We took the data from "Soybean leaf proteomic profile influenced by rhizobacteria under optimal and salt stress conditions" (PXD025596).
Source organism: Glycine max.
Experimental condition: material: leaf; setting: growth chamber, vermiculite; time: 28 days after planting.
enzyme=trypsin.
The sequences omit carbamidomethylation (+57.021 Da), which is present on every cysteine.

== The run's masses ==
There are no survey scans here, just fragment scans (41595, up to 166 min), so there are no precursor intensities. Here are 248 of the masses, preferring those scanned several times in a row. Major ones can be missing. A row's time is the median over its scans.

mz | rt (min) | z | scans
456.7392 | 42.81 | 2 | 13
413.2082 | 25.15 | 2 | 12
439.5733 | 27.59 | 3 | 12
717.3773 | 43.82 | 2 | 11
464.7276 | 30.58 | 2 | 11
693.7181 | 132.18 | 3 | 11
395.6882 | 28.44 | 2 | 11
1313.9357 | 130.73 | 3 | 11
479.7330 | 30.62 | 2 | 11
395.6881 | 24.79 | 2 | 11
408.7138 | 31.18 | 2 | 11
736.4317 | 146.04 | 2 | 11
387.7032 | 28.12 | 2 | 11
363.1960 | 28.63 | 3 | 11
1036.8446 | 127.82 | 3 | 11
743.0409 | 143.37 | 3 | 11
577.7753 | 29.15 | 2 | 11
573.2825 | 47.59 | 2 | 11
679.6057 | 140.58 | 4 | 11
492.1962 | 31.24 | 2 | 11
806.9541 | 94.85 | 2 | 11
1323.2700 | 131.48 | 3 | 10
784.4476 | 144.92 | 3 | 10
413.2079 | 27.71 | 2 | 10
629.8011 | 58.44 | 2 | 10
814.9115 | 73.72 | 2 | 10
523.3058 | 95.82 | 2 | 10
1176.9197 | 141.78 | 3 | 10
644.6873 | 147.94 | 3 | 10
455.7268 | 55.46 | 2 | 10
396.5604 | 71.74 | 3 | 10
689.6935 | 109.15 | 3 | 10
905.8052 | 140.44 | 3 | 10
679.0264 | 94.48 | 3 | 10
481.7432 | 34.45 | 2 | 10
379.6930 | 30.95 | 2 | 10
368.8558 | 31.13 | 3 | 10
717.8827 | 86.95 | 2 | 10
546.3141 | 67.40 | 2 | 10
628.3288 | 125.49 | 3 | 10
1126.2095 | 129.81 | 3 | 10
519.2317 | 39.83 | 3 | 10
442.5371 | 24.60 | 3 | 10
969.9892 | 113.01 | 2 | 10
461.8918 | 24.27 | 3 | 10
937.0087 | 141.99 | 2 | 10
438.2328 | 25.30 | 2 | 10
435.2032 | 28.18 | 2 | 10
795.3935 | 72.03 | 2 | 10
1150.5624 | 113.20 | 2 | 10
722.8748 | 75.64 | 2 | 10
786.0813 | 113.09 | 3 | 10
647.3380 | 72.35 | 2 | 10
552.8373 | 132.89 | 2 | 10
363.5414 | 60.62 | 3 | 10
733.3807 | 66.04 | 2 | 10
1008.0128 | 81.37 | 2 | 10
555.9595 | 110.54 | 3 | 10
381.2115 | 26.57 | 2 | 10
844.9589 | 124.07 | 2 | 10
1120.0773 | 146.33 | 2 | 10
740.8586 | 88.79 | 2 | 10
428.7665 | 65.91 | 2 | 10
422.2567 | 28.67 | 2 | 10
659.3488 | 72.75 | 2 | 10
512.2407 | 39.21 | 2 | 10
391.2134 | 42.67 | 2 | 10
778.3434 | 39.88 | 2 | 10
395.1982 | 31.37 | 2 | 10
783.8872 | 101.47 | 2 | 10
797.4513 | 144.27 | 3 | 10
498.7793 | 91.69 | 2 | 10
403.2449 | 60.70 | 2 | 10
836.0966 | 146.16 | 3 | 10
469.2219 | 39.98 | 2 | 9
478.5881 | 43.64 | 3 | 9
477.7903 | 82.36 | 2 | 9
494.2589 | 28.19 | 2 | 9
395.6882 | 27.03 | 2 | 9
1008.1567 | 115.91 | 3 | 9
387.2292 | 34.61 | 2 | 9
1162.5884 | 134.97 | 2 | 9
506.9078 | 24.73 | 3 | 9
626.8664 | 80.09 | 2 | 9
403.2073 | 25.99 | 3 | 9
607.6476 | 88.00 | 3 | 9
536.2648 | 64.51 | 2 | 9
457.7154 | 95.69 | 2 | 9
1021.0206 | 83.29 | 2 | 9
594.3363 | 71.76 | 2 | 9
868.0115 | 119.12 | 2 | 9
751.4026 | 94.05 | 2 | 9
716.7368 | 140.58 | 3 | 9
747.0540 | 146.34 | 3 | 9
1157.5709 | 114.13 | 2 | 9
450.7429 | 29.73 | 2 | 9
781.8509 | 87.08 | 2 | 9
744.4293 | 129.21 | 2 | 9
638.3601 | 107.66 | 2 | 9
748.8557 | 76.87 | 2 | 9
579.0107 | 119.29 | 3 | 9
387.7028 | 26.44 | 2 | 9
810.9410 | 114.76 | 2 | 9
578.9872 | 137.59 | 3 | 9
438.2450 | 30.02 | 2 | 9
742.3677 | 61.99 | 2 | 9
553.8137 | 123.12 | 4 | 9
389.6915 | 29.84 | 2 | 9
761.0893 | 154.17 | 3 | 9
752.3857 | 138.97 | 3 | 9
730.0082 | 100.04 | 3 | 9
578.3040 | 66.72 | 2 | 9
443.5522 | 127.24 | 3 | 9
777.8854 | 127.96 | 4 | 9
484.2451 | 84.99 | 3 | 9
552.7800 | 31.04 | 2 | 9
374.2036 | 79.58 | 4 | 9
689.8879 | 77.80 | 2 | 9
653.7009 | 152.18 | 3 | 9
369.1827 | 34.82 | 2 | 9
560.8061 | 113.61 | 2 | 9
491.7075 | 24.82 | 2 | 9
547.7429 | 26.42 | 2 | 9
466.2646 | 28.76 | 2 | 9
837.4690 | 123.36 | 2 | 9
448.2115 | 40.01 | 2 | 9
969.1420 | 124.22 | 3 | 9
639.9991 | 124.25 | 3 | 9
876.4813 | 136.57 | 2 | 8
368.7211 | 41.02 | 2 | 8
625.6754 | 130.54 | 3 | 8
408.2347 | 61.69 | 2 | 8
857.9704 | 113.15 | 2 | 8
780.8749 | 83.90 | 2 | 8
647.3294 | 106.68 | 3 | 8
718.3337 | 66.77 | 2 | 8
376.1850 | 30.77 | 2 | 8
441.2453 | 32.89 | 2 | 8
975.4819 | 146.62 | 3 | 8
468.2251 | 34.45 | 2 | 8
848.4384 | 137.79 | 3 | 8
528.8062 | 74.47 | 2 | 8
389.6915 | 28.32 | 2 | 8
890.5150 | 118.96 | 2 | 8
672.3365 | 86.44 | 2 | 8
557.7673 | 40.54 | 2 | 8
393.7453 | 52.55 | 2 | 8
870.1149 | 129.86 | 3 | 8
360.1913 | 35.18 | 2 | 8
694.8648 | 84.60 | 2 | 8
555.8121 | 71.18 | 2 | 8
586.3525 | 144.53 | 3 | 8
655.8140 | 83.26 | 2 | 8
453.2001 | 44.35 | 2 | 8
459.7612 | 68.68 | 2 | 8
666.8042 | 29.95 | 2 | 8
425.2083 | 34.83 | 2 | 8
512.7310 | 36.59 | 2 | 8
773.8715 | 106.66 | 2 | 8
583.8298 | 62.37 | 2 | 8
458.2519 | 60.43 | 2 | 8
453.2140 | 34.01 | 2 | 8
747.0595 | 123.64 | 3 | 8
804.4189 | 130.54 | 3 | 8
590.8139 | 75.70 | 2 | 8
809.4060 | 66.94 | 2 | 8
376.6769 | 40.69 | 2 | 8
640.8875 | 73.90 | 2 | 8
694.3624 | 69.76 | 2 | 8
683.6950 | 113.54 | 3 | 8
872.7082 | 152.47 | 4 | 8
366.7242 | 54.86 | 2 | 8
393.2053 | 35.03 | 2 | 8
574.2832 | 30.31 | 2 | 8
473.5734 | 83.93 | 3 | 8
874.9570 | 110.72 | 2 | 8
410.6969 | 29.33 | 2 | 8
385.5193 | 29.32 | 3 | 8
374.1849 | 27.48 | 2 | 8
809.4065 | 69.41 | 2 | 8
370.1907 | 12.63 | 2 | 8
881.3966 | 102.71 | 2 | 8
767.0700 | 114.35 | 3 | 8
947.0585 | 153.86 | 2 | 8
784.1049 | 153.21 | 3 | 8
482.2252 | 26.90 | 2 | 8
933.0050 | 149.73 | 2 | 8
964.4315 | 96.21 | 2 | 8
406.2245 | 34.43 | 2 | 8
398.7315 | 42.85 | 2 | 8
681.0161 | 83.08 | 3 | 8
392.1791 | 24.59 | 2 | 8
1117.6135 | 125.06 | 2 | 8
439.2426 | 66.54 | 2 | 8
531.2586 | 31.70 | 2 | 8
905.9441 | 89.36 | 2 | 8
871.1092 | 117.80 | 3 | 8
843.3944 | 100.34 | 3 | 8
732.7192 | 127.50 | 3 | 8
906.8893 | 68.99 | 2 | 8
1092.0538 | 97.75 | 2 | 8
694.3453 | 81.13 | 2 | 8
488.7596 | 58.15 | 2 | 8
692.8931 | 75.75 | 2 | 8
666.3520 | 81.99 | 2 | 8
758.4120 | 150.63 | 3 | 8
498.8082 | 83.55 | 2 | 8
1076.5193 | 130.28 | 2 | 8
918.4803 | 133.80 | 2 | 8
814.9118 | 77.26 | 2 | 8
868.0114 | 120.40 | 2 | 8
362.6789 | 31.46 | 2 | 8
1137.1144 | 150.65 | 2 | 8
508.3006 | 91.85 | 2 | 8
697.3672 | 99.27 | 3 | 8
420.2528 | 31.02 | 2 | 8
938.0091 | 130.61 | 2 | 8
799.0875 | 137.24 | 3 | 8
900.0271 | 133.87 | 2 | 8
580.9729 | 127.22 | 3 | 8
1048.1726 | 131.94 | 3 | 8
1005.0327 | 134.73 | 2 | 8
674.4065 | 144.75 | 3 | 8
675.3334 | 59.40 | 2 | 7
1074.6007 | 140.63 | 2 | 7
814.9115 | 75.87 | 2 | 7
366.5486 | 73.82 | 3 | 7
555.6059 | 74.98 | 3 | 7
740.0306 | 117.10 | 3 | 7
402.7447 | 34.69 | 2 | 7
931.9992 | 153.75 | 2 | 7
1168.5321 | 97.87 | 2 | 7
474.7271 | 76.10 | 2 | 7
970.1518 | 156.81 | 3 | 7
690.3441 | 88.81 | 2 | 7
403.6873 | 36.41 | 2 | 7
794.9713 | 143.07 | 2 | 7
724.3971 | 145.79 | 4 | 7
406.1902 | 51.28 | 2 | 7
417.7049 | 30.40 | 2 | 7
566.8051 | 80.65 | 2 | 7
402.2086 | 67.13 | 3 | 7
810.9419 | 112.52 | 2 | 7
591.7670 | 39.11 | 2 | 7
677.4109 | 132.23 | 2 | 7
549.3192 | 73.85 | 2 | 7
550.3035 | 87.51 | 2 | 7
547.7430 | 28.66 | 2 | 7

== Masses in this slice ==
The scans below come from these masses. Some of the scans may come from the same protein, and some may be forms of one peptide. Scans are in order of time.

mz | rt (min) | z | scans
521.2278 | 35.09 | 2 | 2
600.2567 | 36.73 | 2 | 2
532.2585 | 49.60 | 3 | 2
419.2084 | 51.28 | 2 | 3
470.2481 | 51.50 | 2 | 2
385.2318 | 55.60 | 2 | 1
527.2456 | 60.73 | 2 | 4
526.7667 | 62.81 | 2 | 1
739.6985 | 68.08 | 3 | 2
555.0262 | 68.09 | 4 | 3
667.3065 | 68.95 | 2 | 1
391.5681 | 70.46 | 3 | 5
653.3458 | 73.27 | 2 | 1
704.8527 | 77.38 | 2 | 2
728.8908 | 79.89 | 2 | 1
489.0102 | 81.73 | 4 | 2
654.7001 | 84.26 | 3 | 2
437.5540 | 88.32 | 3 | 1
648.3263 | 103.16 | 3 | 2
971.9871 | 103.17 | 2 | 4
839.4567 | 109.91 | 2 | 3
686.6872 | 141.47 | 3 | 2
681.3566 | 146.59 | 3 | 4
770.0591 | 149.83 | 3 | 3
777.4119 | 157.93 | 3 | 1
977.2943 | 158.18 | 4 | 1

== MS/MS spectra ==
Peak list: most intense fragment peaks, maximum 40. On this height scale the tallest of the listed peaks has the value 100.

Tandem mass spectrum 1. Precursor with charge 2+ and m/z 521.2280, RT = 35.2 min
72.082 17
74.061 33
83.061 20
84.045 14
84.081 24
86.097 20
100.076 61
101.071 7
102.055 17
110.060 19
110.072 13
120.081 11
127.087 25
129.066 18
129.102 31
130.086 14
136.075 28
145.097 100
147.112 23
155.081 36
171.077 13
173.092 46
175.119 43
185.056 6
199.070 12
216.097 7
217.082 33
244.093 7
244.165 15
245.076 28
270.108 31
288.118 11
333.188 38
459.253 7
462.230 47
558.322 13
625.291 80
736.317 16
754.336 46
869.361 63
Best match: ATDEYESAR [firm]
Explained peaks:
| m/z | ion |
|---|---|
| 145.097 | a2 |
| 625.291 | y5 |
| 869.361 | y7 |
| 462.230 | y4 |
| 754.336 | y6 |
| 173.092 | b2 |
| 175.119 | y1 |
| 333.188 | y3 |
| 155.081 | b2-H2O |
| 217.082 | internal TD |
| 74.061 | imm(T) |
| 270.108 | b3-H2O |
| 136.075 | imm(Y) |
| 245.076 | internal DE |
| 102.055 | imm(E) |
| 736.317 | y6-H2O |
| 84.045 | imm(E-H2O) |
| 199.070 | internal TD-H2O |
| 288.118 | b3 |

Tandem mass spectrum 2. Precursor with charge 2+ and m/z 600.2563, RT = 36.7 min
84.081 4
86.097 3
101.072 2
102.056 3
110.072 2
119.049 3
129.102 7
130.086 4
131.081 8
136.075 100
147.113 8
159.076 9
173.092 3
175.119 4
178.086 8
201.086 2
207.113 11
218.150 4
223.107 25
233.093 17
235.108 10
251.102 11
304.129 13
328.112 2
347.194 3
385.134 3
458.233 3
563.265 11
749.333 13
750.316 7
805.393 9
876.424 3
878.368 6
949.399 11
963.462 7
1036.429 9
Best match: YSAEGESEEAK [firm]
Explained peaks:
| m/z | ion |
|---|---|
| 136.075 | imm(Y) |
| 223.107 | a2 |
| 233.093 | b2-H2O |
| 304.129 | b3-H2O |
| 749.333 | y7 |
| 251.102 | b2 |
| 563.265 | y5 |
| 949.399 | y9 |
| 1036.429 | y10 |
| 159.076 | internal SA |
| 147.113 | y1 |
| 131.081 | internal SA-CO |
| 129.102 | y1-H2O |
| 878.368 | y8 |
| 218.150 | y2 |
| 130.086 | y1-NH3 |
| 84.081 | imm(K-NH3) |
| 173.092 | internal AE-CO |
| 458.233 | y4-H2O |
| 347.194 | y3 |
| 102.056 | imm(E) |
| 201.086 | internal AE |

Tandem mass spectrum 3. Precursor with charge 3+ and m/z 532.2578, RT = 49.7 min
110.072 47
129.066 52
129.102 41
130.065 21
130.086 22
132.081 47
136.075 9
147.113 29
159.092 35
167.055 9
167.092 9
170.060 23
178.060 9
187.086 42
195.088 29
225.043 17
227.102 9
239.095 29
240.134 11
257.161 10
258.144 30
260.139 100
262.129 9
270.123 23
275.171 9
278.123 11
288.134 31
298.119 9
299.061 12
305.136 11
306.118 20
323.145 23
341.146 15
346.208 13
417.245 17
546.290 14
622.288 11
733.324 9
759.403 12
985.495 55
Best match: TWQGHPENVEAAQK [firm]
Explained peaks:
| m/z | ion |
|---|---|
| 260.139 | a2 |
| 985.495 | y9 |
| 110.072 | imm(H) |
| 129.102 | y1-H2O |
| 159.092 | imm(W) |
| 288.134 | b2 |
| 258.144 | y2-NH3 |
| 195.088 | internal GH |
| 147.113 | y1 |
| 270.123 | b2-H2O |
| 323.145 | internal QGH |
| 130.086 | y1-NH3 |
| 417.245 | y4 |
| 341.146 | internal PEN |
| 546.290 | y5 |
| 346.208 | y3 |
| 759.403 | y7 |
| 257.161 | y2-H2O |
| 167.092 | internal GH-CO |
| 275.171 | y2 |
| 227.102 | internal PE |

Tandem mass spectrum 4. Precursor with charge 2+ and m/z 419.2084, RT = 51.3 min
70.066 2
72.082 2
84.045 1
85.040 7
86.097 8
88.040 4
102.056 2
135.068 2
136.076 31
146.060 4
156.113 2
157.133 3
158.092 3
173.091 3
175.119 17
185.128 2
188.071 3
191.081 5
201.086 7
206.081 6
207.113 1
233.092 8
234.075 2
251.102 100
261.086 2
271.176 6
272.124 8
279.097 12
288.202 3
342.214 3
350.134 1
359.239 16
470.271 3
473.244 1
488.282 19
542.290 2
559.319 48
Best match: DYAEAIR [firm]
Explained peaks:
| m/z | ion |
|---|---|
| 251.102 | a2 |
| 559.319 | y5 |
| 136.076 | imm(Y) |
| 488.282 | y4 |
| 175.119 | y1 |
| 359.239 | y3 |
| 279.097 | b2 |
| 86.097 | imm(L/I) |
| 272.124 | internal AEA |
| 201.086 | internal AE |
| 271.176 | y2-NH3 |
| 88.040 | a1 |
| 173.091 | internal AE-CO |
| 158.092 | y1-NH3 |
| 288.202 | y2 |
| 470.271 | y4-H2O |
| 157.133 | internal AI-CO |
| 342.214 | y3-NH3 |
| 261.086 | b2-H2O |
| 185.128 | internal AI |
| 542.290 | y5-NH3 |
| 102.056 | imm(E) |
| 350.134 | b3 |
| 84.045 | imm(E-H2O) |

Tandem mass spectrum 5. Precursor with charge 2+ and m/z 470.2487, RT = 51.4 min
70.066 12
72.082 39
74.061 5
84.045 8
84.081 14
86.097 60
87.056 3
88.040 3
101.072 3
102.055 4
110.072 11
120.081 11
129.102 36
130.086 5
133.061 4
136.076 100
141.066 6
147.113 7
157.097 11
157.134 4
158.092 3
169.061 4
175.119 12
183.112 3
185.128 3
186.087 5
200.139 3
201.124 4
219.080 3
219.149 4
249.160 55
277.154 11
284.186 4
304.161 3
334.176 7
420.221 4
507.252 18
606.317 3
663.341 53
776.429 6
Best match: YLGVSSSAR [firm]
Explained peaks:
| m/z | ion |
|---|---|
| 136.076 | imm(Y) |
| 86.097 | imm(L/I) |
| 249.160 | a2 |
| 663.341 | y7 |
| 72.082 | imm(V) |
| 129.102 | internal GV-CO |
| 507.252 | y5 |
| 175.119 | y1 |
| 277.154 | b2 |
| 157.097 | internal GV |
| 334.176 | b3 |
| 776.429 | y8 |
| 420.221 | y4 |
| 158.092 | y1-NH3 |
| 606.317 | y6 |

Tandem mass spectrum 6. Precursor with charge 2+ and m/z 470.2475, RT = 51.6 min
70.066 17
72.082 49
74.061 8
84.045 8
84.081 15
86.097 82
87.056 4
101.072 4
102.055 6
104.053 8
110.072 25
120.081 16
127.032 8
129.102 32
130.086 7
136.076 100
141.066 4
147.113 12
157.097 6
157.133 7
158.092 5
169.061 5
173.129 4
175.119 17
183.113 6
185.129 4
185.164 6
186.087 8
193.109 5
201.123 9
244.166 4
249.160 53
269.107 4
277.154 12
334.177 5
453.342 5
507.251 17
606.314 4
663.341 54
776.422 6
The same precursor as scan 5 and at about the same time. Recurring here: scan 5's b2, b3, y1, y5, y6, y7 and y8.
Best match: YLGVSSSAR [firm]
Explained peaks:
| m/z | ion |
|---|---|
| 136.076 | imm(Y) |
| 86.097 | imm(L/I) |
| 663.341 | y7 |
| 249.160 | a2 |
| 72.082 | imm(V) |
| 129.102 | internal GV-CO |
| 175.119 | y1 |
| 507.251 | y5 |
| 277.154 | b2 |
| 157.097 | internal GV |
| 776.422 | y8 |
| 334.177 | b3 |
| 158.092 | y1-NH3 |
| 606.314 | y6 |

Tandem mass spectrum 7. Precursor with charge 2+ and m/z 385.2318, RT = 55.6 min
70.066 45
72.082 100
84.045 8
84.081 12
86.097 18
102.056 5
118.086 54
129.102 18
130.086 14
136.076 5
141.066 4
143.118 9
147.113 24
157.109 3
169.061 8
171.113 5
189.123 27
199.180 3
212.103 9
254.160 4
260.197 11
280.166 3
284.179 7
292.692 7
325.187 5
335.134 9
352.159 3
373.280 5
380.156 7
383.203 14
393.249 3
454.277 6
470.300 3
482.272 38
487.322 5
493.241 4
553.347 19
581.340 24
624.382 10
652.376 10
Best match: RPEVVAV [firm]
Explained peaks:
| m/z | ion |
|---|---|
| 72.082 | imm(V) |
| 118.086 | y1 |
| 70.066 | imm(P) |
| 482.272 | b4 |
| 189.123 | y2 |
| 581.340 | b5 |
| 553.347 | a5 |
| 383.203 | b3 |
| 624.382 | a6 |
| 652.376 | b6 |
| 84.045 | imm(E-H2O) |
| 454.277 | a4 |
| 102.056 | imm(E) |
| 171.113 | y2-H2O |
| 254.160 | b2 |

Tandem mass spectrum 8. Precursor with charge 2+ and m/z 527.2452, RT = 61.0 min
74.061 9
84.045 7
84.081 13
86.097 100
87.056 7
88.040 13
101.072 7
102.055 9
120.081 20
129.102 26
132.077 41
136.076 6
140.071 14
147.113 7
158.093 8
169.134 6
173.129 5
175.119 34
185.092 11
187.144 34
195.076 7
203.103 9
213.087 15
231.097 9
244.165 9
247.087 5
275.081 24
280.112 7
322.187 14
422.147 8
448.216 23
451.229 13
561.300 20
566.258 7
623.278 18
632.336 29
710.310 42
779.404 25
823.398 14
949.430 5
Best match: ETLSGDEFR [good]
Explained peaks:
| m/z | ion |
|---|---|
| 86.097 | imm(L/I) |
| 710.310 | y6 |
| 175.119 | y1 |
| 120.081 | imm(F) |
| 623.278 | y5 |
| 213.087 | b2-H2O |
| 823.398 | y7 |
| 322.187 | y2 |
| 88.040 | imm(D) |
| 451.229 | y3 |
| 74.061 | imm(T) |
| 102.055 | a1 |
| 203.103 | a2 |
| 231.097 | b2 |
| 158.093 | y1-NH3 |
| 84.045 | imm(E-H2O) |
| 566.258 | y4 |

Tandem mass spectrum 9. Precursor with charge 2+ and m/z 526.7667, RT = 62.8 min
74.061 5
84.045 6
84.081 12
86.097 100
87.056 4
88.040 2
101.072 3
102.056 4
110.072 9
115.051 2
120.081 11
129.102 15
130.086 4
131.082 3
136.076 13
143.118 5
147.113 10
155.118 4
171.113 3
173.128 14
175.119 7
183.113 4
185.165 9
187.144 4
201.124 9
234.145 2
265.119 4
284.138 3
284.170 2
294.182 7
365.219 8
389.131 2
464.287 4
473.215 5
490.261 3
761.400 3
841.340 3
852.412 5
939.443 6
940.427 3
Best match: LSSDDAVAFK [firm]
Explained peaks:
| m/z | ion |
|---|---|
| 86.097 | imm(L/I) |
| 129.102 | y1-H2O |
| 173.128 | a2 |
| 84.081 | imm(K-NH3) |
| 120.081 | imm(F) |
| 147.113 | y1 |
| 201.124 | b2 |
| 365.219 | y3 |
| 294.182 | y2 |
| 939.443 | y9 |
| 852.412 | y8 |
| 143.118 | internal AV-CO |
| 464.287 | y4 |
| 183.113 | b2-H2O |
| 130.086 | y1-NH3 |
| 171.113 | internal AV |
| 389.131 | internal SDDA |
| 88.040 | imm(D) |

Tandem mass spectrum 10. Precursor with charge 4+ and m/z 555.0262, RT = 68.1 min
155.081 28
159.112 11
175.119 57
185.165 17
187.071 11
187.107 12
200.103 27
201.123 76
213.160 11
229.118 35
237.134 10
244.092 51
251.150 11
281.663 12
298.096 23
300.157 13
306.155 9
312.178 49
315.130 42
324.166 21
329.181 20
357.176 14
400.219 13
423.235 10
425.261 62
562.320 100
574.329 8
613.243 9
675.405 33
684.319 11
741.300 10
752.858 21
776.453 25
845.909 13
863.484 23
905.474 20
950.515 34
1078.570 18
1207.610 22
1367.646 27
Best match: AGADIVSVHCEQSSTIHLHR [firm]
Explained peaks:
| m/z | ion |
|---|---|
| 562.320 | y4 |
| 201.123 | internal DI-CO |
| 425.261 | y3 |
| 175.119 | y1 |
| 244.092 | internal GAD |
| 312.178 | y2 |
| 315.130 | b4 |
| 229.118 | internal DI |
| 950.515 | y8 |
| 675.405 | y5 |
| 200.103 | b3 |
| 1367.646 | y11 |
| 776.453 | y6 |
| 298.096 | internal HC |
| 863.484 | y7 |
| 1207.610 | y10 |
| 752.858 | y12²⁺ |
| 324.166 | internal SVH |
| 1078.570 | y9 |
| 185.165 | internal IV-CO |
| 357.176 | internal GADI |
| 845.909 | y14²⁺ |
| 300.157 | internal ADI |
| 281.663 | y4²⁺ |
| 187.107 | internal VS |
| 213.160 | internal IV |
| 159.112 | internal VS-CO |
| 187.071 | internal AD |
| 251.150 | internal IH |
| 423.235 | internal VSVH |
| 237.134 | internal VH |
| 306.155 | internal SVH-H2O |

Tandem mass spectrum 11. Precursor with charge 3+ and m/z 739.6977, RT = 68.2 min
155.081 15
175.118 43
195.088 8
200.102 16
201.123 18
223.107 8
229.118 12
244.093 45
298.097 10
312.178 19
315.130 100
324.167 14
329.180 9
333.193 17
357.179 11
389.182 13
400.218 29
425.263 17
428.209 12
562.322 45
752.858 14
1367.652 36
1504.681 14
Same neutral mass as scan 10, in a different charge state and at about the same time. The peaks in common include scan 10's b3, b4, y1, y2, y3, y4, y11 and y12²⁺.
Best match: AGADIVSVHCEQSSTIHLHR [good]
Explained peaks:
| m/z | ion |
|---|---|
| 315.130 | b4 |
| 244.093 | internal GAD |
| 562.322 | y4 |
| 175.118 | y1 |
| 1367.652 | y11 |
| 400.218 | a5 |
| 312.178 | y2 |
| 201.123 | internal DI-CO |
| 425.263 | y3 |
| 200.102 | b3 |
| 324.167 | internal SVH |
| 1504.681 | y12 |
| 752.858 | y12²⁺ |
| 229.118 | internal DI |
| 428.209 | b5 |
| 357.179 | internal GADI |
| 298.097 | internal HC |

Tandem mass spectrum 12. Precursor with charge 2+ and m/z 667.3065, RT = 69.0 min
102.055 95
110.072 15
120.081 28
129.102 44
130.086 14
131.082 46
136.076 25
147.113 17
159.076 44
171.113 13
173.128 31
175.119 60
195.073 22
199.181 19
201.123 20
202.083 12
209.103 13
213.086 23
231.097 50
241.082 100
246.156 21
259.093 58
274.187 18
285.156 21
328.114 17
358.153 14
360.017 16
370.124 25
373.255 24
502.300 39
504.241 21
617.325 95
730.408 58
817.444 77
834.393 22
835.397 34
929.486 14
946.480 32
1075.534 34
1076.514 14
Best match: EEEESIDEVVR [firm]
Explained peaks:
| m/z | ion |
|---|---|
| 241.082 | b2-H2O |
| 102.055 | a1 |
| 617.325 | y5 |
| 817.444 | y7 |
| 175.119 | y1 |
| 259.093 | b2 |
| 730.408 | y6 |
| 231.097 | a2 |
| 502.300 | y4 |
| 1075.534 | y9 |
| 946.480 | y8 |
| 173.128 | internal SI-CO |
| 370.124 | b3-H2O |
| 373.255 | y3 |
| 201.123 | internal SI |
| 274.187 | y2 |

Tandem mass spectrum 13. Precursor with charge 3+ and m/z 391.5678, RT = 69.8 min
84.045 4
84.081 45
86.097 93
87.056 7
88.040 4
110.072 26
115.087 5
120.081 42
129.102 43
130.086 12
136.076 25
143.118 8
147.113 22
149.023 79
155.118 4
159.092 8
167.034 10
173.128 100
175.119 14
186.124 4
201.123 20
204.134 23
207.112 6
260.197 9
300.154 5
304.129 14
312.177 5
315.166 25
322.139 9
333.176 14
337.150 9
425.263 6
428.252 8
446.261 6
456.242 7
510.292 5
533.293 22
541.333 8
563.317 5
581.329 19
Best match: IKDLAVSIEGK [firm]
Explained peaks:
| m/z | ion |
|---|---|
| 86.097 | imm(L/I) |
| 84.081 | imm(K-NH3) |
| 129.102 | y1-H2O |
| 315.166 | y3-H2O |
| 204.134 | y2 |
| 147.113 | y1 |
| 533.293 | y5 |
| 333.176 | y3 |
| 130.086 | y1-NH3 |
| 428.252 | y4-H2O |
| 541.333 | b5 |
| 446.261 | y4 |
| 300.154 | internal DLA |
| 84.045 | imm(E-H2O) |
| 186.124 | y2-H2O |
| 88.040 | imm(D) |

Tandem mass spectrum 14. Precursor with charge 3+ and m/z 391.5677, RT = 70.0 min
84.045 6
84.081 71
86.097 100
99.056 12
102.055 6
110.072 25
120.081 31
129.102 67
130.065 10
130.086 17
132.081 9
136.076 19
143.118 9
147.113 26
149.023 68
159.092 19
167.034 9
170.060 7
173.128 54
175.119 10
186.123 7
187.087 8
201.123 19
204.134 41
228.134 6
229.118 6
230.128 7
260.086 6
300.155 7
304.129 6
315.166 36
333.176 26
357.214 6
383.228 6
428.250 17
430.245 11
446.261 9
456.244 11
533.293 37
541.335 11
The same precursor as scan 13 and at about the same time. The peaks in common include that scan's b5, y1, y2, y3, y4 and y5.
Best match: IKDLAVSIEGK [firm]
Explained peaks:
| m/z | ion |
|---|---|
| 86.097 | imm(L/I) |
| 84.081 | imm(K-NH3) |
| 129.102 | y1-H2O |
| 204.134 | y2 |
| 533.293 | y5 |
| 315.166 | y3-H2O |
| 333.176 | y3 |
| 147.113 | y1 |
| 130.086 | y1-NH3 |
| 428.250 | y4-H2O |
| 541.335 | b5 |
| 446.261 | y4 |
| 300.155 | internal DLA |
| 186.123 | y2-H2O |
| 84.045 | imm(E-H2O) |
| 357.214 | b3 |
| 102.055 | imm(E) |

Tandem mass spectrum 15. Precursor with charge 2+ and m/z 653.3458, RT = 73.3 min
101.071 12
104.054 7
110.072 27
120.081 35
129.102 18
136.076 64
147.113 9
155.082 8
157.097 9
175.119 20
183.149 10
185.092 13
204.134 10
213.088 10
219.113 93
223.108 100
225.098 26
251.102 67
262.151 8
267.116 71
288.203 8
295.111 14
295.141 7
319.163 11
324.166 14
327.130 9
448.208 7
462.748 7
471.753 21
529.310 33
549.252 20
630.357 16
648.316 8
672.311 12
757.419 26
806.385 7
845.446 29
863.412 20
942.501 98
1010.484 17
Best match: SYLPSQTPSGLR [firm]
Explained peaks:
| m/z | ion |
|---|---|
| 223.108 | a2 |
| 942.501 | y9 |
| 251.102 | b2 |
| 136.076 | imm(Y) |
| 529.310 | y5 |
| 845.446 | y8 |
| 471.753 | y9²⁺ |
| 175.119 | y1 |
| 630.357 | y6 |
| 185.092 | internal PS |
| 101.071 | imm(Q) |
| 157.097 | internal PS-CO |
| 288.203 | y2 |
| 462.748 | y9-H2O²⁺ |
Looks chimeric with: YMFGGTVTEDGK (2+, m/z 652.79): y1 147.113, y2 204.134, b2 295.111, y3 319.163, y5 549.252, y6 648.316, y8 806.385, y9 863.412, y10 1010.484

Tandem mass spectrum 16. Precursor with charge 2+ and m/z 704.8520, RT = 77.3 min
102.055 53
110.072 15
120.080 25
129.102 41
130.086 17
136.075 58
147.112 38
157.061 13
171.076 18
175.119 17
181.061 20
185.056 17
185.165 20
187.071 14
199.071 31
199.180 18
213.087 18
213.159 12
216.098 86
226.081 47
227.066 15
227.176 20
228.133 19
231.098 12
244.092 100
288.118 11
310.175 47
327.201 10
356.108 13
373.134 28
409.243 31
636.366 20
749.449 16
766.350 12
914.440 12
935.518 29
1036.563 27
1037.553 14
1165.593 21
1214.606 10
Best match: NEETGEINIVYK [firm]
Explained peaks:
| m/z | ion |
|---|---|
| 244.092 | b2 |
| 216.098 | a2 |
| 136.075 | imm(Y) |
| 102.055 | imm(E) |
| 310.175 | y2 |
| 226.081 | b2-H2O |
| 129.102 | y1-H2O |
| 147.112 | y1 |
| 409.243 | y3 |
| 935.518 | y8 |
| 373.134 | b3 |
| 1036.563 | y9 |
| 636.366 | y5 |
| 185.165 | internal IV-CO |
| 228.133 | internal IN |
| 213.087 | internal ET-H2O |
| 130.086 | y1-NH3 |
| 749.449 | y6 |
| 227.066 | b2-NH3 |
| 187.071 | internal GE |
| 356.108 | b3-NH3 |
| 231.098 | internal ET |
| 213.159 | internal IV |
| 288.118 | internal ETG |
| 327.201 | internal NIV |

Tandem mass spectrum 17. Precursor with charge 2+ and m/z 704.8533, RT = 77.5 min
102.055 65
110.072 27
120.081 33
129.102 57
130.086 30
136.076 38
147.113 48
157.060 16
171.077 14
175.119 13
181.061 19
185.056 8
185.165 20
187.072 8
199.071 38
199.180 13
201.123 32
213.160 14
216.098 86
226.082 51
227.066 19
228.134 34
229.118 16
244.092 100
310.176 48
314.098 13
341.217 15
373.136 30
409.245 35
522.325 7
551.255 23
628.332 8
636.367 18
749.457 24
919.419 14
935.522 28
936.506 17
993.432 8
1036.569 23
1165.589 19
Same precursor as scan 16 and at about the same time. Shared peaks include that scan's b3, y1, y2, y3, y5, y6, y8 and y9.
Best match: NEETGEINIVYK [firm]
Explained peaks:
| m/z | ion |
|---|---|
| 244.092 | b2 |
| 216.098 | a2 |
| 102.055 | imm(E) |
| 129.102 | y1-H2O |
| 226.082 | b2-H2O |
| 147.113 | y1 |
| 310.176 | y2 |
| 136.076 | imm(Y) |
| 409.245 | y3 |
| 228.134 | internal IN |
| 130.086 | y1-NH3 |
| 373.136 | b3 |
| 935.522 | y8 |
| 749.457 | y6 |
| 1036.569 | y9 |
| 185.165 | internal IV-CO |
| 227.066 | b2-NH3 |
| 1165.589 | y10 |
| 636.367 | y5 |
| 341.217 | internal INI |
| 213.160 | internal IV |
| 187.072 | internal GE |
| 522.325 | y4 |

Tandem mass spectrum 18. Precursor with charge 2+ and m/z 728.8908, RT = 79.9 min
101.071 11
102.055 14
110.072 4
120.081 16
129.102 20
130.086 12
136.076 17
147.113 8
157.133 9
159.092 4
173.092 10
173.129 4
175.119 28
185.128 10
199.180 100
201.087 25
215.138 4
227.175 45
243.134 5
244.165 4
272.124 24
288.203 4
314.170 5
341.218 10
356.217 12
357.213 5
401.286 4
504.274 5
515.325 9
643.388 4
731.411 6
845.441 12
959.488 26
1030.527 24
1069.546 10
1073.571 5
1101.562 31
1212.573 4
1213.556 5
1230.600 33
Best match: LIEAANDSQNLLR [firm]
Explained peaks:
| m/z | ion |
|---|---|
| 199.180 | a2 |
| 227.175 | b2 |
| 1230.600 | y11 |
| 1101.562 | y10 |
| 175.119 | y1 |
| 959.488 | y8 |
| 201.087 | internal EA |
| 272.124 | internal EAA |
| 1030.527 | y9 |
| 102.055 | imm(E) |
| 356.217 | b3 |
| 845.441 | y7 |
| 101.071 | imm(Q) |
| 341.218 | internal NLL |
| 173.092 | internal EA-CO |
| 515.325 | y4 |
| 243.134 | internal IE |
| 314.170 | internal IEA |
| 288.203 | y2 |
| 643.388 | y5 |
| 401.286 | y3 |
| 215.138 | internal IE-CO |

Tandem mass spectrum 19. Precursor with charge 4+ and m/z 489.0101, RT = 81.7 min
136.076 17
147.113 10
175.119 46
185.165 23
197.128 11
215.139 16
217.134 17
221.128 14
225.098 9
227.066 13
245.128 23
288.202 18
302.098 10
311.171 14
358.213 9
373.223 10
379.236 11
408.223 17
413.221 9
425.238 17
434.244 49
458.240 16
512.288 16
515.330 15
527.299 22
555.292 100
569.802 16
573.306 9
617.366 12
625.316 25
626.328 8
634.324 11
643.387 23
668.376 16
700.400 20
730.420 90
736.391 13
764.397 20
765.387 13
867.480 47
Best match: EAKPFIEDGVHSQNLIR [firm]
Explained peaks:
| m/z | ion |
|---|---|
| 555.292 | b5-H2O |
| 730.420 | y6 |
| 434.244 | y7²⁺ |
| 867.480 | y7 |
| 175.119 | y1 |
| 625.316 | y11-H2O²⁺ |
| 245.128 | internal PF |
| 643.387 | y5 |
| 764.397 | y13²⁺ |
| 288.202 | y2 |
| 425.238 | y7-H2O²⁺ |
| 408.223 | b7²⁺ |
| 217.134 | internal PF-CO |
| 569.802 | y10²⁺ |
| 668.376 | b6-H2O |
| 512.288 | y9²⁺ |
| 515.330 | y4 |
| 311.171 | b3-H2O |
| 634.324 | y11²⁺ |
| 373.223 | internal KPF |
| 302.098 | internal EDG |
| 358.213 | internal PFI |
| 573.306 | b5 |
| 225.098 | internal HS |

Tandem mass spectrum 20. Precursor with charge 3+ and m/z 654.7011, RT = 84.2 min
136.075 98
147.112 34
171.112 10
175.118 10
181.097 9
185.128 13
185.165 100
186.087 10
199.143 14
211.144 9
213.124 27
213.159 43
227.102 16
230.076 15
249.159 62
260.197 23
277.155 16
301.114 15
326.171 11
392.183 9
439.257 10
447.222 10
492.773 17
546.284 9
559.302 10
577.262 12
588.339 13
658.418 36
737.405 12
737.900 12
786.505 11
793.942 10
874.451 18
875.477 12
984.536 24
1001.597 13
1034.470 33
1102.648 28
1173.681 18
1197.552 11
Best match: LVYLDNAATSQKPTTVLK [firm]
Explained peaks:
| m/z | ion |
|---|---|
| 185.165 | a2 |
| 136.075 | imm(Y) |
| 249.159 | internal YL-CO |
| 213.159 | b2 |
| 658.418 | y6 |
| 147.112 | y1 |
| 1102.648 | y10 |
| 260.197 | y2 |
| 1173.681 | y11 |
| 277.155 | internal YL |
| 301.114 | internal DNA |
| 230.076 | internal DN |
| 1001.597 | y9 |
| 737.900 | y14²⁺ isotope |
| 737.405 | y14²⁺ |
| 875.477 | y16²⁺ |
| 786.505 | y7 |
| 793.942 | y15²⁺ |
| 186.087 | internal NA |
| 392.183 | internal YLD |

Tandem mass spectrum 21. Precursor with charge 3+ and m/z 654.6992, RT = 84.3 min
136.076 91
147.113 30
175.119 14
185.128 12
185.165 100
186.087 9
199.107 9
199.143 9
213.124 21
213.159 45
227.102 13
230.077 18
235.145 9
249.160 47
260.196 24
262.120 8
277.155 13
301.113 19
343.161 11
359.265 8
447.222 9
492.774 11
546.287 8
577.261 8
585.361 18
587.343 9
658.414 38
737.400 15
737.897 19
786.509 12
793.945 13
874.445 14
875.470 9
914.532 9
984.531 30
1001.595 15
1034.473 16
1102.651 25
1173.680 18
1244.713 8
Same precursor as scan 20 and at about the same time. The peaks in common include scan 20's y6, y7, y9, y10, y11, y14²⁺, y15²⁺ and y16²⁺.
Best match: LVYLDNAATSQKPTTVLK [firm]
Explained peaks:
| m/z | ion |
|---|---|
| 185.165 | a2 |
| 136.076 | imm(Y) |
| 249.160 | internal YL-CO |
| 213.159 | b2 |
| 658.414 | y6 |
| 147.113 | y1 |
| 1102.651 | y10 |
| 260.196 | y2 |
| 737.897 | y14²⁺ isotope |
| 301.113 | internal DNA |
| 1173.680 | y11 |
| 230.077 | internal DN |
| 1001.595 | y9 |
| 737.400 | y14²⁺ |
| 277.155 | internal YL |
| 793.945 | y15²⁺ |
| 786.509 | y7 |
| 343.161 | internal LDN |
| 186.087 | internal NA |
| 199.107 | internal PT |
| 587.343 | y11²⁺ |
| 875.470 | y16²⁺ |
| 1244.713 | y12 |
| 359.265 | y3 |

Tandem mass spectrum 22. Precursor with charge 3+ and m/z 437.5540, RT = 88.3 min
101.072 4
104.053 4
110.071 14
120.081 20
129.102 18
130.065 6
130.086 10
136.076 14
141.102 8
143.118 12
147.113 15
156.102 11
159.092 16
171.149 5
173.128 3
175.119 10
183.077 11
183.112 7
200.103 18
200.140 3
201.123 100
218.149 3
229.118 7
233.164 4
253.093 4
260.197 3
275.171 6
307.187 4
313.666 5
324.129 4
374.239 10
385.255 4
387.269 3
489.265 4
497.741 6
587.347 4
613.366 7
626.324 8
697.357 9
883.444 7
Best match: DIAQWAHDVGAK [firm]
Explained peaks:
| m/z | ion |
|---|---|
| 201.123 | a2 |
| 129.102 | y1-H2O |
| 200.103 | internal AQ |
| 159.092 | imm(W) |
| 147.113 | y1 |
| 110.071 | imm(H) |
| 130.086 | y1-NH3 |
| 374.239 | y4 |
| 697.357 | y7 |
| 626.324 | y6 |
| 229.118 | b2 |
| 883.444 | y8 |
| 497.741 | y9-NH3²⁺ |
| 275.171 | y3 |
| 313.666 | y6²⁺ |
| 253.093 | internal HD |
| 324.129 | internal AHD |
| 101.072 | imm(Q) |
| 489.265 | y5 |
| 218.149 | y2 |
| 200.140 | y2-H2O |

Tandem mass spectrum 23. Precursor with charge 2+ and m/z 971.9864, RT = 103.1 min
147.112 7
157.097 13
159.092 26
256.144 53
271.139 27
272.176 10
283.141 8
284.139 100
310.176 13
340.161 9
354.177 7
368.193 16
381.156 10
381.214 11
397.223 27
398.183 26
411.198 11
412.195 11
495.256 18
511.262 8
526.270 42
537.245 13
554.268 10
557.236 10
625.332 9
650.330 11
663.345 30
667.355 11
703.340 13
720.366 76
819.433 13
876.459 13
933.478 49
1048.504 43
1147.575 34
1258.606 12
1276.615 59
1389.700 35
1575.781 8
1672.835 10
Best match: GVNPWIEVDGGVGPANAYK [firm]
Explained peaks:
| m/z | ion |
|---|---|
| 284.139 | internal PW |
| 720.366 | y7 |
| 1276.615 | y13 |
| 256.144 | internal PW-CO |
| 933.478 | y10 |
| 1048.504 | y11 |
| 526.270 | internal PWIE |
| 1389.700 | y14 |
| 1147.575 | y12 |
| 663.345 | y6 |
| 397.223 | internal PWI |
| 271.139 | b3 |
| 398.183 | internal NPW |
| 159.092 | imm(W) |
| 495.256 | y4 |
| 368.193 | b4 |
| 310.176 | y2 |
| 876.459 | y9 |
| 819.433 | y8 |
| 537.245 | b5-NH3 |
| 703.340 | y7-NH3 |
| 157.097 | b2 |
| 1258.606 | y13-H2O |
| 650.330 | b6-NH3 |
| 667.355 | b6 |
| 381.214 | y3 |
| 554.268 | b5 |
| 1672.835 | y16 |
| 340.161 | internal GPAN |
| 625.332 | internal PWIEV |
| 511.262 | internal NPWI |
| 283.141 | internal PAN |
| 1575.781 | y15 |
| 354.177 | internal PANA |
| 147.112 | y1 |

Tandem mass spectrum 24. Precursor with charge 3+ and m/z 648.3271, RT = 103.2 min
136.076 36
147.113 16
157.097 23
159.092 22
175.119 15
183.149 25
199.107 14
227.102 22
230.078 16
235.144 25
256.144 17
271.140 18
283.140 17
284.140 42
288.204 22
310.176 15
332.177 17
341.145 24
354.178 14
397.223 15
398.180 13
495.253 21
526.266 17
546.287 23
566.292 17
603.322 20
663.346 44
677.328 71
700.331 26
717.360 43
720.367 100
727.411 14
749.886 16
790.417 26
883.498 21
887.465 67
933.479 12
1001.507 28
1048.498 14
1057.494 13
Same neutral mass as scan 23, at another charge and at about the same time. Shared peaks include that scan's b3, y1, y2, y4, y6, y7, y10 and y11.
Best match: GVNPWIEVDGGVGPANAYK [firm]
Explained peaks:
| m/z | ion |
|---|---|
| 720.367 | y7 |
| 663.346 | y6 |
| 136.076 | imm(Y) |
| 157.097 | b2 |
| 159.092 | imm(W) |
| 495.253 | y4 |
| 271.140 | b3 |
| 526.266 | internal PWIE |
| 283.140 | internal PAN |
| 566.292 | y5 |
| 332.177 | y6²⁺ |
| 147.113 | y1 |
| 230.078 | internal DGG |
| 310.176 | y2 |
| 397.223 | internal PWI |
| 1048.498 | y11 |
| 354.178 | internal PANA |
| 398.180 | internal NPW |
| 933.479 | y10 |

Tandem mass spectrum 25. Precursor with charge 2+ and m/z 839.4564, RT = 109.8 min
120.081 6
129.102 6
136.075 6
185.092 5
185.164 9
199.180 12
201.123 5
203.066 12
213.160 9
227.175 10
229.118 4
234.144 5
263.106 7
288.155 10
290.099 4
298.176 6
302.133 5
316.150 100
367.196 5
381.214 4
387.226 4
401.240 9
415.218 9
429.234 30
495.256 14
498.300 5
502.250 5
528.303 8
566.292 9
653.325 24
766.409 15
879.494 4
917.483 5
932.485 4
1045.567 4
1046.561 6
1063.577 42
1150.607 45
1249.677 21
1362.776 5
Best match: SDIIVSPSILSANFSK [firm]
Explained peaks:
| m/z | ion |
|---|---|
| 316.150 | b3 |
| 1150.607 | y11 |
| 1063.577 | y10 |
| 429.234 | b4 |
| 653.325 | y6 |
| 1249.677 | y12 |
| 766.409 | y7 |
| 495.256 | y4 |
| 203.066 | b2 |
| 199.180 | internal II-CO |
| 288.155 | a3 |
| 227.175 | internal II |
| 566.292 | y5 |
| 213.160 | internal IV |
| 401.240 | a4 |
| 185.164 | internal IV-CO |
| 528.303 | b5 |
| 298.176 | internal PSI |
| 120.081 | imm(F) |
| 129.102 | y1-H2O |
| 1046.561 | y10-NH3 |
| 234.144 | y2 |
| 185.092 | internal SP |
| 201.123 | internal SI |
| 1045.567 | y10-H2O |
| 229.118 | internal DI |
| 879.494 | y8 |
| 381.214 | y3 |

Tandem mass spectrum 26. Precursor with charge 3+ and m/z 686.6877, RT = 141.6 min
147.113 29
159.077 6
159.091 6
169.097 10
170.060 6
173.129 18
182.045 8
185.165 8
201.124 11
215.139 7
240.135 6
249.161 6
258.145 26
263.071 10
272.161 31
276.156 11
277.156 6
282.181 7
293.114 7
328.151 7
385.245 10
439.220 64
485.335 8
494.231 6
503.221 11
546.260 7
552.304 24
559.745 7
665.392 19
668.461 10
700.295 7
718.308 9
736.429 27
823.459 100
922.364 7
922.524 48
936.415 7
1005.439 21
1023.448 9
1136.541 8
Best match: DM[+15.9949]KPETFASLVSALLYEK [firm]
Explained peaks:
| m/z | ion |
|---|---|
| 823.459 | y7 |
| 439.220 | y3 |
| 922.524 | y8 |
| 272.161 | internal ASL |
| 147.113 | y1 |
| 736.429 | y6 |
| 258.145 | y2-H2O |
| 552.304 | y4 |
| 1005.439 | b9-H2O |
| 665.392 | y5 |
| 173.129 | internal SL-CO |
| 276.156 | y2 |
| 503.221 | b9-H2O²⁺ |
| 201.124 | internal SL |
| 385.245 | internal SALL |
| 263.071 | b2 |
| 1023.448 | b9 |
| 718.308 | b6 |
| 1136.541 | b10 |
| 936.415 | b8 |
| 546.260 | internal PETFA |
| 328.151 | internal PET |
| 293.114 | internal YE |
| 700.295 | b6-H2O |
| 277.156 | internal LY |
| 249.161 | internal LY-CO |
| 159.077 | internal AS |

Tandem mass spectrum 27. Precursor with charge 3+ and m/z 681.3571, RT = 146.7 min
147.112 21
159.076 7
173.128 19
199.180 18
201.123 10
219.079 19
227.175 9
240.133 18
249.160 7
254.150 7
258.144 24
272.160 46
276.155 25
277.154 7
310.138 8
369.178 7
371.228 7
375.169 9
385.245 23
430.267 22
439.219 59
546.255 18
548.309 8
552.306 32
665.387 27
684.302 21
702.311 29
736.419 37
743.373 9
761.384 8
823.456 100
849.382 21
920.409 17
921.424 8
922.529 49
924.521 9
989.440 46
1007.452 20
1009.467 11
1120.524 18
Against scan 26, this peptide measures about 15.99 Da lighter. Shared peaks include that scan's y1, y2, y3, y4, y5, y6, y7 and y8. Moved by the same mass: that scan's b6 to 702.311, b8 to 920.409, b9 to 1007.452.
Best match: DMKPETFASLVSALLYEK [firm]
Explained peaks:
| m/z | ion |
|---|---|
| 823.456 | y7 |
| 439.219 | y3 |
| 922.529 | y8 |
| 272.160 | internal ASL |
| 989.440 | b9-H2O |
| 736.419 | y6 |
| 552.306 | y4 |
| 702.311 | b6 |
| 665.387 | y5 |
| 276.155 | y2 |
| 258.144 | y2-H2O |
| 385.245 | internal SALL |
| 147.112 | y1 |
| 684.302 | b6-H2O |
| 849.382 | b7 |
| 1007.452 | b9 |
| 219.079 | a2 |
| 173.128 | internal SL-CO |
| 199.180 | internal LL-CO |
| 1120.524 | b10 |
| 546.255 | internal PETFA |
| 920.409 | b8 |
| 201.123 | internal SL |
| 227.175 | internal LL |
| 375.169 | b3 |
| 371.228 | internal ASLV |
| 254.150 | internal ASL-H2O |
| 277.154 | internal LY |
| 249.160 | internal LY-CO |
| 159.076 | internal AS |

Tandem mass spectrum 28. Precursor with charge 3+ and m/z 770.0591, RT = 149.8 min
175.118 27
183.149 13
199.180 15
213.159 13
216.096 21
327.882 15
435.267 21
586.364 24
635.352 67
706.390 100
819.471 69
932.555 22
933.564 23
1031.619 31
Best match: SQDSEVGDGTTTVVLLAAEFLR [good]
Explained peaks:
| m/z | ion |
|---|---|
| 706.390 | y6 |
| 819.471 | y7 |
| 635.352 | y5 |
| 1031.619 | y9 |
| 175.118 | y1 |
| 933.564 | y8 isotope |
| 932.555 | y8 |
| 435.267 | y3 |
| 216.096 | b2 |
| 213.159 | internal VL |

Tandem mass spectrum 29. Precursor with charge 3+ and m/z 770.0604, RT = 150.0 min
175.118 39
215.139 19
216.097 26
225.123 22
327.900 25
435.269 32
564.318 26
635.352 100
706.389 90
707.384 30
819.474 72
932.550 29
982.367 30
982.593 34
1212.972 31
The same precursor as scan 28 and at about the same time. Shared peaks include scan 28's b2, y1, y3, y5, y6, y7 and y8.
Best match: SQDSEVGDGTTTVVLLAAEFLR [good]
Explained peaks:
| m/z | ion |
|---|---|
| 635.352 | y5 |
| 706.389 | y6 |
| 819.474 | y7 |
| 175.118 | y1 |
| 435.269 | y3 |
| 932.550 | y8 |
| 564.318 | y4 |
| 216.097 | b2 |

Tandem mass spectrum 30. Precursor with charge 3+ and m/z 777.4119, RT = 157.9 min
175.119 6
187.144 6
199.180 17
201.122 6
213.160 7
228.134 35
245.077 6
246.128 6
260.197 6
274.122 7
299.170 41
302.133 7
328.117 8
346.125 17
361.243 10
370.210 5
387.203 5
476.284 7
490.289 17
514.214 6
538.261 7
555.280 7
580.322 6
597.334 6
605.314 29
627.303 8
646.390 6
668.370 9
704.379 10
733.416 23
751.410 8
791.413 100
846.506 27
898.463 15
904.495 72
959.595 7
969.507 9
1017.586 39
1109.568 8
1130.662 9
Best match: INAINAATEAACLILSVDETIK [firm]
Explained peaks:
| m/z | ion |
|---|---|
| 791.413 | y7 |
| 904.495 | y8 |
| 299.170 | b3 |
| 1017.586 | y9 |
| 228.134 | b2 |
| 605.314 | y5 |
| 490.289 | y4 |
| 346.125 | internal DET |
| 898.463 | b9 |
| 361.243 | y3 |
| 704.379 | y6 |
| 969.507 | b10 |
| 668.370 | b7 |
| 1130.662 | y10 |
| 751.410 | b8-H2O |
| 302.133 | internal ATE |
| 274.122 | internal CL |
| 597.334 | b6 |
| 245.077 | internal DE |
| 260.197 | y2 |
| 246.128 | internal CL-CO |
| 201.122 | internal LS |
| 370.210 | internal AINA |
| 387.203 | y7-H2O²⁺ |
Looks chimeric with: SASDIVLTEPGLSVIISAVLTSR (3+, m/z 776.77): y1 175.119, y4 476.284, y6 646.390, y7 733.416, y8 846.506

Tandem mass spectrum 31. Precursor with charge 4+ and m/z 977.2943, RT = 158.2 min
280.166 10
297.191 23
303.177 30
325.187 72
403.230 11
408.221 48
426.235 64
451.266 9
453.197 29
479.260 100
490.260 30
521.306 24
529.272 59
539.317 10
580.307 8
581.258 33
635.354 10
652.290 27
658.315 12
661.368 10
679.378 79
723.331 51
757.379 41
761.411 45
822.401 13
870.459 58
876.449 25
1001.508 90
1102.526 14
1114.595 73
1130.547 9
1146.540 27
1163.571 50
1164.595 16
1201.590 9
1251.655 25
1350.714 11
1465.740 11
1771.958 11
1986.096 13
Best match: FVPNITIGPLVVDALRPVTDLPLDVHLMIVEPEQR [good]
Explained peaks:
| m/z | ion |
|---|---|
| 1001.508 | y8 |
| 1114.595 | y9 |
| 325.187 | internal PNI |
| 426.235 | internal PNIT |
| 529.272 | y4 |
| 870.459 | y7 |
| 757.379 | y6 |
| 303.177 | y2 |
| 1251.655 | y10 |
| 658.315 | y5 |
| 1350.714 | y11 |
| 1465.740 | y12 |
| 1771.958 | y15-NH3 |
| 539.317 | internal PNITI |

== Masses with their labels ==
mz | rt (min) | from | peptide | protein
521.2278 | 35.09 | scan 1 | ATDEYESAR | cysteine desulfurase (A0A368UHM9)
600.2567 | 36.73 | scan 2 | YSAEGESEEAK | Fructose-bisphosphate aldolase (I1LEQ8)
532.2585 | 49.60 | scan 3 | TWQGHPENVEAAQK | Fructose-bisphosphate aldolase (I1LEQ8)
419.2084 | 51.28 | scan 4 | DYAEAIR | ribulose-phosphate 3-epimerase (I1MTV4)
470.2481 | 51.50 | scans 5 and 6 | YLGVSSSAR | cysteine desulfurase (A0A368UHM9)
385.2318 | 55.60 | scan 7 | RPEVVAV | ribulose-phosphate 3-epimerase (I1MTV4)
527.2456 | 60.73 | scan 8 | ETLSGDEFR | AAA+ ATPase domain-containing protein (I1KRI0)
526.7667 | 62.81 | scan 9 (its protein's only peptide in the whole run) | LSSDDAVAFK | Proteasome assembly chaperone 1 (I1JEN8) (rests on one peptide)
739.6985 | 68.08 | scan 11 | AGADIVSVHCEQSSTIHLHR | ribulose-phosphate 3-epimerase (I1MTV4)
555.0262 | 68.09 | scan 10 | AGADIVSVHCEQSSTIHLHR | ribulose-phosphate 3-epimerase (I1MTV4)
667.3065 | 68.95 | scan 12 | EEEESIDEVVR | Sigma 54 modulation/S30EA ribosomal protein C-terminal domain-containing protein (I1JYI1)
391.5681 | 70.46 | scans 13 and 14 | IKDLAVSIEGK | T-complex protein 1 subunit eta (I1M7B9)
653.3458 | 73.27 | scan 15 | SYLPSQTPSGLR | Lipoxygenase (I1JFT4)
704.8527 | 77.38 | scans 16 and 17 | NEETGEINIVYK | Sigma 54 modulation/S30EA ribosomal protein C-terminal domain-containing protein (I1JYI1)
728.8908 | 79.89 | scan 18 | LIEAANDSQNLLR | a variant or close relative of Lipoxygenase (I1JFT4)
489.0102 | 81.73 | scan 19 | EAKPFIEDGVHSQNLIR | T-complex protein 1 subunit eta (I1M7B9)
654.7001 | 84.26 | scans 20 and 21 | LVYLDNAATSQKPTTVLK | cysteine desulfurase (A0A368UHM9)
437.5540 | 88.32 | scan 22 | DIAQWAHDVGAK | cysteine desulfurase (A0A368UHM9)
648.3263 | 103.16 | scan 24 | GVNPWIEVDGGVGPANAYK | ribulose-phosphate 3-epimerase (I1MTV4)
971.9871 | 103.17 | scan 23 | GVNPWIEVDGGVGPANAYK | ribulose-phosphate 3-epimerase (I1MTV4)
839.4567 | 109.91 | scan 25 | SDIIVSPSILSANFSK | ribulose-phosphate 3-epimerase (I1MTV4)
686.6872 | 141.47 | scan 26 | DM[+15.9949]KPETFASLVSALLYEK | Proteasome subunit beta (C6SV91)
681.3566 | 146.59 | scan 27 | DMKPETFASLVSALLYEK | Proteasome subunit beta (C6SV91)
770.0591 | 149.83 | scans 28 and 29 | SQDSEVGDGTTTVVLLAAEFLR | T-complex protein 1 subunit eta (I1M7B9)
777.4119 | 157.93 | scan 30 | INAINAATEAACLILSVDETIK | T-complex protein 1 subunit eta (I1M7B9)
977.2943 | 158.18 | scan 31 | FVPNITIGPLVVDALRPVTDLPLDVHLMIVEPEQR | ribulose-phosphate 3-epimerase (I1MTV4)

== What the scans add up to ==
- Scans 1, 5, 6, 20, 21 and 22: 4 peptides of cysteine desulfurase (LOC100500160, A0A368UHM9). These scans cover residues 78-95, 119-127, 239-250 and 430-438 of its 468 residues.
- Scans 2 and 3: 2 peptides of Fructose-bisphosphate aldolase (LOC100802732, I1LEQ8). These scans cover residues 340-353 and 370-380 of its 390 residues.
- Scans 4, 7, 10, 11, 23, 24, 25 and 31: 6 peptides of ribulose-phosphate 3-epimerase (LOC100817791, I1MTV4). These scans cover residues 55-70, 95-129, 136-155, 223-241, 261-267 and 274-280 of its 280 residues.
- Scans 12, 16 and 17: 2 peptides of Sigma 54 modulation/S30EA ribosomal protein C-terminal domain-containing protein (LOC100784915, I1JYI1). These scans cover residues 205-215 and 245-256 of its 291 residues.
- Scans 13, 14, 19, 28, 29 and 30: 4 peptides of T-complex protein 1 subunit eta (LOC100779791, I1M7B9). These scans cover residues 88-126, 139-149 and 506-527 of its 560 residues.
- Scans 15 and 18: 2 peptides of Lipoxygenase (LOC100795276, I1JFT4) or of its close relatives.